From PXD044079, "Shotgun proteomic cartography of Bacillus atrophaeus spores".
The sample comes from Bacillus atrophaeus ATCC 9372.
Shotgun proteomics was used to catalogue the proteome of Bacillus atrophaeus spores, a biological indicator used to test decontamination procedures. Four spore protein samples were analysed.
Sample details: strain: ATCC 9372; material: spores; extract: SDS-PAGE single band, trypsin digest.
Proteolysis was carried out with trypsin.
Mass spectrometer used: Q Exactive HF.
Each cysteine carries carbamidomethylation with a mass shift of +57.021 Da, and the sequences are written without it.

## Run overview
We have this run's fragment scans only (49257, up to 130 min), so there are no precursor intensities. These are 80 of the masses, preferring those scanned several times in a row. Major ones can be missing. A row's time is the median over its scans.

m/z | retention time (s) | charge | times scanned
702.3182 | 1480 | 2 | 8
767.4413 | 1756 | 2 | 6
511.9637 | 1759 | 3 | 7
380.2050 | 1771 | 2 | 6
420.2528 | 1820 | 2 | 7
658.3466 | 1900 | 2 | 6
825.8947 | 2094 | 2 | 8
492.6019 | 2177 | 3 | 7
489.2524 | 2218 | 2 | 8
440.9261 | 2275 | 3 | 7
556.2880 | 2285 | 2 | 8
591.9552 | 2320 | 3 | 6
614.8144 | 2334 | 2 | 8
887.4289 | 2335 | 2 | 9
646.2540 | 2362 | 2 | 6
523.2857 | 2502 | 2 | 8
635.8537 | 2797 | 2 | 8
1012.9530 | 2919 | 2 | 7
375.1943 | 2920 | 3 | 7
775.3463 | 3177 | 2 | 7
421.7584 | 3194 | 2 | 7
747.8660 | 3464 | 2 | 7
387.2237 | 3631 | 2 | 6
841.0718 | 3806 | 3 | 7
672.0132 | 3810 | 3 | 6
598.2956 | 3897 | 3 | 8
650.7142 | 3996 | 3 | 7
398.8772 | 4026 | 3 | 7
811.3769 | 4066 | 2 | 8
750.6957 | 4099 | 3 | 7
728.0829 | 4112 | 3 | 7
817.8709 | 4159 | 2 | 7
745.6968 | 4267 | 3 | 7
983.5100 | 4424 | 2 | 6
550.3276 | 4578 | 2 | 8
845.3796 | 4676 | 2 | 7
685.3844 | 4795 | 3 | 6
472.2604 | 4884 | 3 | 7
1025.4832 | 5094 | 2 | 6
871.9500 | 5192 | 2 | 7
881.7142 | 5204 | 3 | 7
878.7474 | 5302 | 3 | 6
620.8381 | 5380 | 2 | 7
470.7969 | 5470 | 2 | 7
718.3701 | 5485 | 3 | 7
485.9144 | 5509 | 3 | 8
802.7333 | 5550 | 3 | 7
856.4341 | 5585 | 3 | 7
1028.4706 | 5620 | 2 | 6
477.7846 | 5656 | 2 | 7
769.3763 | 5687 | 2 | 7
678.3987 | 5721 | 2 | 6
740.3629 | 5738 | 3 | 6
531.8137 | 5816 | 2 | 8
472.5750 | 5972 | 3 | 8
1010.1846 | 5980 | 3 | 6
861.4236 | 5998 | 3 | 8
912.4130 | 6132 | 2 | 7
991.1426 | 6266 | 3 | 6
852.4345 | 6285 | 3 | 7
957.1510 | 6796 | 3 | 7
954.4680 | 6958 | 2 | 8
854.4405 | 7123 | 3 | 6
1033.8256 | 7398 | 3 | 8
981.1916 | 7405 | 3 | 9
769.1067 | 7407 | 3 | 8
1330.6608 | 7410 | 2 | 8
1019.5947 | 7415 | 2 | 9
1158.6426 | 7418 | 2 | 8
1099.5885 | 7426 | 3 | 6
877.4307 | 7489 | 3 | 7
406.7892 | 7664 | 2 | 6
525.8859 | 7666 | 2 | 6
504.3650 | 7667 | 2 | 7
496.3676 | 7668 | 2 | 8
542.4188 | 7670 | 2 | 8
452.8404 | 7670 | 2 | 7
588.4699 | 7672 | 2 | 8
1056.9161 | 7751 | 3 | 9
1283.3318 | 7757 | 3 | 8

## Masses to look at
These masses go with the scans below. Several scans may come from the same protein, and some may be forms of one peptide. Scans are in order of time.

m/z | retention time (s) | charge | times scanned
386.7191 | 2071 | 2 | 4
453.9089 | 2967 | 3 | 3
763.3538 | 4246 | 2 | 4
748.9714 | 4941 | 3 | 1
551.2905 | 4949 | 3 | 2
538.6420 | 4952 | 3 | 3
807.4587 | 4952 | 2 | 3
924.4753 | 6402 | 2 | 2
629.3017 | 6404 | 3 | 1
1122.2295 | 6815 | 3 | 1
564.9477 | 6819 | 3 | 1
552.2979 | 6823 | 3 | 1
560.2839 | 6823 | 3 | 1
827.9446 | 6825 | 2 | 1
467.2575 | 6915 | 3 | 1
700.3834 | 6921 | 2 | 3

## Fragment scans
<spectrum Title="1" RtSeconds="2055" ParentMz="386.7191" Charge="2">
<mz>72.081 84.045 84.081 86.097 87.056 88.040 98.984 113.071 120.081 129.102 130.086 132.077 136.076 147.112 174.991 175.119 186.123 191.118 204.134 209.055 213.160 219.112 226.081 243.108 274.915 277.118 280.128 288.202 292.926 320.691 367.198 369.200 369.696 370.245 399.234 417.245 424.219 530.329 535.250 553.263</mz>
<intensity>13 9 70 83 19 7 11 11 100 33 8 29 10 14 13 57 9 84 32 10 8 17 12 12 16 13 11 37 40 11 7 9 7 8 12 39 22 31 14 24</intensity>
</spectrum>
Marked peaks: none made
Shortlist: unassigned

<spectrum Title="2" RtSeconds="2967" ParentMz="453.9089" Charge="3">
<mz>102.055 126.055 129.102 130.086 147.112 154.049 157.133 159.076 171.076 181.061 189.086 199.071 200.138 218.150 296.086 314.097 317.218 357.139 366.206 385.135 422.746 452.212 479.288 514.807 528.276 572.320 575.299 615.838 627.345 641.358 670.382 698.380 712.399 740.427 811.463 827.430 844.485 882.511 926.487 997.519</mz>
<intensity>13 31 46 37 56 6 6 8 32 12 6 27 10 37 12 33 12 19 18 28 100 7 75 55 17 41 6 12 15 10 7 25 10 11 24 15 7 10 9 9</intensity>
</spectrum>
Marked peaks: 147.11 y1 +K, 218.15 y2 +A, 317.22 y3 +V, 575.30 y5 +EE, 366.21 y6++ +R, 844.49 y7 +L, 422.75 y7++, 479.29 y8++ +I, 514.81 y9++ +A, 572.32 y10++ +D, 615.84 y11++ +S, 129.10 y1-H2O, 130.09 y1-NH3, 200.14 y2-H2O, 199.07 b2-H2O, 314.10 b3-H2O, 385.14 b4-H2O, 102.06 a1, 189.09 a2, 528.28 internal LREE
Shortlist:
1. ESDAILREEVAK, 0.99
Source protein: GMP synthase [glutamine-hydrolyzing] (guaA, A0ABN3Z535)

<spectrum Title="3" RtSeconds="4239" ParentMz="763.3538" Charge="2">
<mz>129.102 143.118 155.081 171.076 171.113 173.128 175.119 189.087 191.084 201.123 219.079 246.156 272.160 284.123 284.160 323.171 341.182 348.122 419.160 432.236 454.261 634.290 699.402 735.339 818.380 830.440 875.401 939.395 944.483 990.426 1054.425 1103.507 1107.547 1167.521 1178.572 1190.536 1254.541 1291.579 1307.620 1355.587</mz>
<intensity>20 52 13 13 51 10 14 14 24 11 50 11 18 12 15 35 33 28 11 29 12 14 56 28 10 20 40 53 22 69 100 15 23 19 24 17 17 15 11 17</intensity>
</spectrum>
Marked peaks: 175.12 y1 +R, 246.16 y2 +A, 432.24 y3 +W, 634.29 y5 +SD, 735.34 y6 +T, 939.40 y8 +GM(ox), 1054.43 y9 +D, 1254.54 y11 +SI, 1355.59 y12 +T, 171.11 b2 +AV, 272.16 b3 +T, 818.38 y7-CH4SO, 875.40 y8-CH4SO, 990.43 y9-CH4SO, 1103.51 y10-CH4SO, 1190.54 y11-CH4SO, 341.18 b4-H2O, 454.26 b5-H2O, 143.12 a2, 171.08 internal TS-H2O, 173.13 internal VT-CO, 189.09 internal TS, 201.12 internal VT
Shortlist:
1. AVTSIDGM(ox)TSDWAR, 0.99
Source protein: GMP synthase [glutamine-hydrolyzing] (guaA, A0ABN3Z535)
Likely also present: M(ox)AEAYNMPVENIK, 2+, precursor 763.36. Ions: 219.08 b2, 348.12 b3, 419.16 b4, 699.40 y6, 830.44 y7, 944.48 y8, 1107.55 y9, 1307.62 y11

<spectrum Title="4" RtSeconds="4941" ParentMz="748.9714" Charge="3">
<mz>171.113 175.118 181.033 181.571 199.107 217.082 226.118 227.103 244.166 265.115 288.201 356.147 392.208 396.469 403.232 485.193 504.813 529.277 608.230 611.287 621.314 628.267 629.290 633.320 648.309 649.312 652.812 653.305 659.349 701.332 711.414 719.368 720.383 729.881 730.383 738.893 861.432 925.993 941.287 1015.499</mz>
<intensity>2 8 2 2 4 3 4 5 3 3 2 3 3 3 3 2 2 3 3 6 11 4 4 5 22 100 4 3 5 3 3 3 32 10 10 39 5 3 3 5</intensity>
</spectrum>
Marked peaks: none made
Shortlist: not identified

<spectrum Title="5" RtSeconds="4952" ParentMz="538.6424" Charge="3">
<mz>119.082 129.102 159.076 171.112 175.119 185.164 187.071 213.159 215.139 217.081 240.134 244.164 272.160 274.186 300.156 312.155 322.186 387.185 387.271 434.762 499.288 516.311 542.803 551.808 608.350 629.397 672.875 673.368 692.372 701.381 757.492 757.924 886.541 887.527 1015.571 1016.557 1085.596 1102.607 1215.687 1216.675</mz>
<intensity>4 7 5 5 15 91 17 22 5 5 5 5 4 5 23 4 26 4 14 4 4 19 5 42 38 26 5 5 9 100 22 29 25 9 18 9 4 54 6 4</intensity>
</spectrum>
Marked peaks: 175.12 y1 +R, 274.19 y2 +V, 387.27 y3 +I, 516.31 y4 +E, 629.40 y5 +L, 757.49 y6 +K, 886.54 y7 +E, 1015.57 y8 +E, 1102.61 y9 +S, 551.81 y9++, 1215.69 y10 +I, 608.35 y10++, 672.88 y11++ +E, 701.38 y12++ +G, 757.92 y13++ +L, 213.16 b2 +VL, 499.29 y4-NH3, 434.76 y7-H2O++, 542.80 y9-H2O++, 692.37 y12-H2O++, 185.16 a2, 159.08 internal GE-CO, 171.11 internal LG, 187.07 internal GE, 217.08 internal SE, 300.16 internal LGE, 387.19 internal EEK
Shortlist:
1. VLGEISEEKLEIVR, 0.99
Source protein: GMP synthase [glutamine-hydrolyzing] (guaA, A0ABN3Z535)

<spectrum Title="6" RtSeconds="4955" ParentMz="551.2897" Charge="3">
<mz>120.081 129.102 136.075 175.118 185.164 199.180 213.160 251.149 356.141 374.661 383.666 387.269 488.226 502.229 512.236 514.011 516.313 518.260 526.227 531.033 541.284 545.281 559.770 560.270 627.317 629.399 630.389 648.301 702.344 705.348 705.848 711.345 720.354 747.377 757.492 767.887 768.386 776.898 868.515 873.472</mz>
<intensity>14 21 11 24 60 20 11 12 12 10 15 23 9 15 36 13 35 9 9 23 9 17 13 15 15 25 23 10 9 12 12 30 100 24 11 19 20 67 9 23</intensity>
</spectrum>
Compared with scan 5, the neutral mass is about 37.94 Da heavier. Shared peaks include that scan's b2, y1, y3, y4, y5 and y6. Shifted by that mass, divided by the ion's charge: that scan's y10++ to 627.32, y12++ to 720.35, y13++ to 776.90.
Marked peaks: 175.12 y1 +R, 387.27 y3 +IV, 516.31 y4 +E, 629.40 y5 +L, 757.49 y6 +K, 627.32 y10++, 720.35 y12++ +GE, 776.90 y13++ +L, 213.16 b2 +VL, 512.24 b9++, 868.52 y7-H2O, 518.26 y8-H2O++, 711.35 y12-H2O++, 767.89 y13-H2O++, 768.39 y13-NH3++, 559.77 b10-H2O++, 560.27 b10-NH3++, 185.16 a2, 545.28 p-H2O+++
Shortlist:
1. VLGEISEEKLEIVR plus a calcium ion in place of two protons (+37.947 Da), site not determined, 0.90
Source protein: GMP synthase [glutamine-hydrolyzing] (guaA, A0ABN3Z535)

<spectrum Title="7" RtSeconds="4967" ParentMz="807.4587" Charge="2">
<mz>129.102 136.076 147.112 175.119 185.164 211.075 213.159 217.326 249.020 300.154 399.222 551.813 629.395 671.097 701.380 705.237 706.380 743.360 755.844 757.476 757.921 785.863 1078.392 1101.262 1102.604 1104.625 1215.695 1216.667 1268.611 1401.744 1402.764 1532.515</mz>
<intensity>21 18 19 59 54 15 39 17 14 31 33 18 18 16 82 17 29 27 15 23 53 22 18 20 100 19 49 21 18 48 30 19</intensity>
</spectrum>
Same neutral mass as scan 5, at another charge and at about the same time. The peaks in common include that scan's b2, y1, y5, y9, y9++, y10, y12++ and y13++.
Marked peaks: 175.12 y1 +R, 629.40 y5, 1102.60 y9, 551.81 y9++, 1215.70 y10 +I, 1401.74 y12 +GE, 701.38 y12++, 757.92 y13++ +L, 213.16 b2 +VL, 399.22 b4 +GE, 185.16 a2, 300.15 internal LGE
Shortlist:
1. VLGEISEEKLEIVR, 0.90
Source protein: GMP synthase [glutamine-hydrolyzing] (guaA, A0ABN3Z535)

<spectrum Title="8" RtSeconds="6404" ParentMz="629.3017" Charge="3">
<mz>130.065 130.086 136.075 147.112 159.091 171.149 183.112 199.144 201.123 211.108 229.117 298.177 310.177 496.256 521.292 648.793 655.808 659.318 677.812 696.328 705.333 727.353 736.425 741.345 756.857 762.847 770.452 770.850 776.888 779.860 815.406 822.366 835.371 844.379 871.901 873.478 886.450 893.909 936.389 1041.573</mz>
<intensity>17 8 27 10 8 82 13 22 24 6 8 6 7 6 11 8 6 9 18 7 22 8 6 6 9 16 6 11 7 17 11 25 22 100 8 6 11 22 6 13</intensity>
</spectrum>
Marked peaks: 648.79 y11++, 705.33 y12++ +I, 762.85 y13++ +D, 844.38 y14++ +Y, 893.91 y15++ +V, 199.14 b2 +VV, 776.89 b14++, 696.33 y12-H2O++, 835.37 y14-H2O++, 171.15 a2, 201.12 internal DI-CO, 229.12 internal DI, 136.08 imm. Y, 159.09 imm. W
Shortlist:
1. VVYDITSKPPATIEWE + a calcium ion in place of two protons (+37.947 Da) (site open), 0.40
Source protein: GMP synthase [glutamine-hydrolyzing] (guaA, A0ABN3Z535), if the peptide is right

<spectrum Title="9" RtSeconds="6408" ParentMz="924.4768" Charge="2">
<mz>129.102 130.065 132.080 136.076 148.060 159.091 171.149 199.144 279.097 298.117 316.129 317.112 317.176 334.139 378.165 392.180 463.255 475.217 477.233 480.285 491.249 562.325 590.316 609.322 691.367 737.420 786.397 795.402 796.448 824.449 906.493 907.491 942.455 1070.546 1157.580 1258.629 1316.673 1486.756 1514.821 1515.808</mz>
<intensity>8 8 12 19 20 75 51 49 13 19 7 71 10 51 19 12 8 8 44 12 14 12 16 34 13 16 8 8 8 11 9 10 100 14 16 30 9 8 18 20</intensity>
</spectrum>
Marked peaks: 148.06 y1 +E, 334.14 y2 +W, 942.46 y8, 1070.55 y9 +K, 1157.58 y10 +S, 1258.63 y11 +T, 199.14 b2 +VV, 477.23 b4 +YD, 590.32 b5 +I, 691.37 b6 +T, 906.49 b8 +SK, 316.13 y2-H2O, 171.15 a2, 562.33 a5, 279.10 internal YD, 378.17 internal VYD, 392.18 internal YDI, 491.25 internal VYDI, 609.32 internal PPATIE, 136.08 imm. Y, 159.09 imm. W, 907.49 b8 iso1
Shortlist:
1. VVYDITSKPPATIEWE, 0.99
Source protein: GMP synthase [glutamine-hydrolyzing] (guaA, A0ABN3Z535)

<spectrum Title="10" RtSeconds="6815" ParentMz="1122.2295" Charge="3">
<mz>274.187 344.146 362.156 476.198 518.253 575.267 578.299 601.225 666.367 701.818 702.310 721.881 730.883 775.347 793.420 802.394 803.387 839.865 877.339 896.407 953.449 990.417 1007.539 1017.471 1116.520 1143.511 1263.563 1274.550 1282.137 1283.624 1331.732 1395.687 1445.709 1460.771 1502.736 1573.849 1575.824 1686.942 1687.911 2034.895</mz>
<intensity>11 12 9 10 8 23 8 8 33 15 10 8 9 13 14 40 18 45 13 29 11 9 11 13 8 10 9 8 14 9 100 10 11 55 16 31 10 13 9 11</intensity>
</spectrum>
Marked peaks: 274.19 y2 +VR, 518.25 y4 +DE, 793.42 y6 +FK, 1007.54 y8 +TL, 1331.73 y11 +PLN, 666.37 y11++, 1460.77 y12 +E, 730.88 y12++, 1573.85 y13 +I, 1686.94 y14 +L, 1282.14 y21++, 1395.69 y24++ +GGL, 362.16 b3 +SHH, 476.20 b4 +N, 575.27 b5 +V, 802.39 b8 +GGL, 1143.51 b11 +PED, 1274.55 b12 +M, 701.82 b13++ +Q, 775.35 b14++ +F, 839.87 b15++ +E, 896.41 b16++ +L, 1017.47 b18++ +IE, 721.88 y12-H2O++, 344.15 b3-H2O, 601.23 internal PEDMQ
Shortlist:
1. SHHNVGGLPEDMQFELIEPLNTLFKDEVR, 0.99
Source protein: GMP synthase [glutamine-hydrolyzing] (guaA, A0ABN3Z535)

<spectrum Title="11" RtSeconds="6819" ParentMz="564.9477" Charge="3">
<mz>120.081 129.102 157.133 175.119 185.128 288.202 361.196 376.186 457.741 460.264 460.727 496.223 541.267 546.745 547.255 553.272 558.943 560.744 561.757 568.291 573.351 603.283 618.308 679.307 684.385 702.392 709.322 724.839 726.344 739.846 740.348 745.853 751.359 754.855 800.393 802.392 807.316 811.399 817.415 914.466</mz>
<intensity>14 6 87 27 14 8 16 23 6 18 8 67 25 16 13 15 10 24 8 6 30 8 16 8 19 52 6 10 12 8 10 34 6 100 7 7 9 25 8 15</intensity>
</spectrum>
Marked peaks: none made
Shortlist: unidentified

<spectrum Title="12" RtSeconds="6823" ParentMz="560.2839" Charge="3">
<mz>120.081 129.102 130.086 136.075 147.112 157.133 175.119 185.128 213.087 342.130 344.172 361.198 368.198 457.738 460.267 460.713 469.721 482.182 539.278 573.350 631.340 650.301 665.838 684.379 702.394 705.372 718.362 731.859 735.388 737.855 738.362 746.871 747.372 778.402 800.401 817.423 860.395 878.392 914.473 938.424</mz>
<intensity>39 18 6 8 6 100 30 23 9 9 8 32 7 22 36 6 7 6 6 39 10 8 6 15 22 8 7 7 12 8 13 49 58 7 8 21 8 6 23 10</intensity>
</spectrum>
Marked peaks: none made
Shortlist: unassigned

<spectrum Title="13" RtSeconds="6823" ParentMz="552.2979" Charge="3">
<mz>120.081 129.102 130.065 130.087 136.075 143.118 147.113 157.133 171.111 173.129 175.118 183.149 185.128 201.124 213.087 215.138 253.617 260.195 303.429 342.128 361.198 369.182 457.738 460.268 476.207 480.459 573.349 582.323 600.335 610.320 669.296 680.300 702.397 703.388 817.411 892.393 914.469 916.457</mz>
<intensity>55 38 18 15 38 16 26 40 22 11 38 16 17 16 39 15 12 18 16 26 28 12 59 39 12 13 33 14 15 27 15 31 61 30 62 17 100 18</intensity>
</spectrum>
Marked peaks: 175.12 y1 +R, 361.20 y2 +W, 460.27 y3 +V, 573.35 y4 +I, 702.40 y5 +E, 817.41 y6 +D, 914.47 y7 +P, 457.74 y7++, 185.13 b2 +AL, 610.32 b7-H2O, 157.13 a2, 143.12 internal LG-CO, 171.11 internal LG, 213.09 internal PD, 342.13 internal PDE
Shortlist:
1. ALGSELGIPDEIVWR, 0.99
Source protein: GMP synthase [glutamine-hydrolyzing] (guaA, A0ABN3Z535)

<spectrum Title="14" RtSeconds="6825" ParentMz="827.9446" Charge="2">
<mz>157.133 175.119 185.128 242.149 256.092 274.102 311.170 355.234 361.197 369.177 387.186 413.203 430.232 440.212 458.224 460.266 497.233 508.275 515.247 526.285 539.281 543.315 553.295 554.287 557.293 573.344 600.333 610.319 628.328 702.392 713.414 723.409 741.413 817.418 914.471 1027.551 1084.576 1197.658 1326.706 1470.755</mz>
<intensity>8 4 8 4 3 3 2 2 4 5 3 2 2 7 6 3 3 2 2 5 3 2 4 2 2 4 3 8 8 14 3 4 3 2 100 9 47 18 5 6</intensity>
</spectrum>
Same neutral mass as scan 13, in a different charge state and at about the same time. Recurring here: that scan's b2, y1, y2, y3, y4, y5, y6 and y7.
Marked peaks: 175.12 y1 +R, 361.20 y2 +W, 460.27 y3 +V, 573.34 y4 +I, 702.39 y5 +E, 817.42 y6 +D, 914.47 y7 +P, 1027.55 y8 +I, 1084.58 y9 +G, 1197.66 y10 +L, 1326.71 y11 +E, 1470.76 y13 +GS, 185.13 b2 +AL, 242.15 b3 +G, 458.22 b5 +SE, 628.33 b7 +LG, 741.41 b8 +I, 311.17 b4-H2O, 440.21 b5-H2O, 553.30 b6-H2O, 610.32 b7-H2O, 723.41 b8-H2O, 157.13 a2, 430.23 a5, 600.33 a7, 713.41 a8, 256.09 internal GSE-H2O, 274.10 internal GSE, 387.19 internal LGSE
Shortlist:
1. ALGSELGIPDEIVWR, 0.99
Source protein: GMP synthase [glutamine-hydrolyzing] (guaA, A0ABN3Z535)

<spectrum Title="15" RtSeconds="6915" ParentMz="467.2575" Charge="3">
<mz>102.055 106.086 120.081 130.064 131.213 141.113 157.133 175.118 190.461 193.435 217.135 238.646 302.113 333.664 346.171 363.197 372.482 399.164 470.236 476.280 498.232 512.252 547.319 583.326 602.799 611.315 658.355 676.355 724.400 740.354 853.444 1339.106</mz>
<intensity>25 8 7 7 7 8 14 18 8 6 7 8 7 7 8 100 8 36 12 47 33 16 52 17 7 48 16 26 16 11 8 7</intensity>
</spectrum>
Marked peaks: 175.12 y1 +R, 363.20 y3 +ST, 476.28 y4 +I, 238.65 y4++, 547.32 y5 +A, 676.36 y6 +E, 512.25 b4, 611.32 b5 +V, 724.40 b6 +L, 853.44 b7 +E, 346.17 y3-NH3, 658.36 y6-H2O, 302.11 internal WD, 399.16 internal PWD, 498.23 internal PWDV, 740.35 internal PWDVLE, 102.06 imm. E
Shortlist:
1. IPWDVLEAISTR, 0.99
Source protein: GMP synthase [glutamine-hydrolyzing] (guaA, A0ABN3Z535)

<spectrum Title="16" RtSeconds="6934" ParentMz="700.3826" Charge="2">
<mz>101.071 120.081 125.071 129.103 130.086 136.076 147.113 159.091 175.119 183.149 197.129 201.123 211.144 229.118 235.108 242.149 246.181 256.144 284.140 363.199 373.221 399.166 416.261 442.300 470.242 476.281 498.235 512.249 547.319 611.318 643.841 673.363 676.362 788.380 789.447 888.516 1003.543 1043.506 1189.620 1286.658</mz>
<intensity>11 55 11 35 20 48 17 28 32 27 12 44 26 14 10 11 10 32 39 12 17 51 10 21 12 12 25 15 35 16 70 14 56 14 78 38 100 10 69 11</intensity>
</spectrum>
The same neutral mass as scan 15, in a different charge state and at about the same time. Shared peaks include scan 15's b4, b5, y1, y3, y4, y5 and y6.
Marked peaks: 175.12 y1 +R, 363.20 y3 +ST, 476.28 y4 +I, 547.32 y5 +A, 676.36 y6 +E, 789.45 y7 +L, 888.52 y8 +V, 1003.54 y9 +D, 1189.62 y10 +W, 643.84 y11++ +P, 211.14 b2 +IP, 512.25 b4 +WD, 611.32 b5 +V, 183.15 a2, 201.12 internal IS, 256.14 internal PW-CO, 284.14 internal PW, 399.17 internal PWD, 498.24 internal PWDV, 159.09 imm. W
Shortlist:
1. IPWDVLEAISTR, 0.99
Source protein: GMP synthase [glutamine-hydrolyzing] (guaA, A0ABN3Z535)

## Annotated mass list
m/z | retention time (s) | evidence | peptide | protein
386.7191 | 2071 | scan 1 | unassigned | -
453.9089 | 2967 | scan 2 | ESDAILREEVAK | guaA
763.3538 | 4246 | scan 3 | AVTSIDGM(ox)TSDWAR | guaA
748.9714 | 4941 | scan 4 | unassigned | -
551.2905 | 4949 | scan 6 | VLGEISEEKLEIVR and a calcium ion in place of two protons (+37.947 Da), position not fixed by the fragments | guaA
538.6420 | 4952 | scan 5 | VLGEISEEKLEIVR | guaA
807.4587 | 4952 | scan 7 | VLGEISEEKLEIVR | guaA
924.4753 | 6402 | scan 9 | VVYDITSKPPATIEWE | guaA
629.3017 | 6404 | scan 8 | VVYDITSKPPATIEWE with a calcium ion in place of two protons (+37.947 Da); the site is not settled (only a guess) | guaA, if the peptide is right
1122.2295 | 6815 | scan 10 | SHHNVGGLPEDMQFELIEPLNTLFKDEVR | guaA
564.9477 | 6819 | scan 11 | unassigned | -
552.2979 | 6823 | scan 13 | ALGSELGIPDEIVWR | guaA
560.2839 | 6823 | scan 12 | unassigned | -
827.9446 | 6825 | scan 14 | ALGSELGIPDEIVWR | guaA
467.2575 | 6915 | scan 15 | IPWDVLEAISTR | guaA
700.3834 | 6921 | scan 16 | IPWDVLEAISTR | guaA

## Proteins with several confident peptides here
- Scans 2, 3, 5, 6, 7, 9, 10, 13, 14, 15 and 16: 7 peptides of GMP synthase [glutamine-hydrolyzing] (guaA, A0ABN3Z535). These scans cover residues 345-388, 400-425, 462-487 and 498-513 of its 513 residues. Scan 8 may belong here too.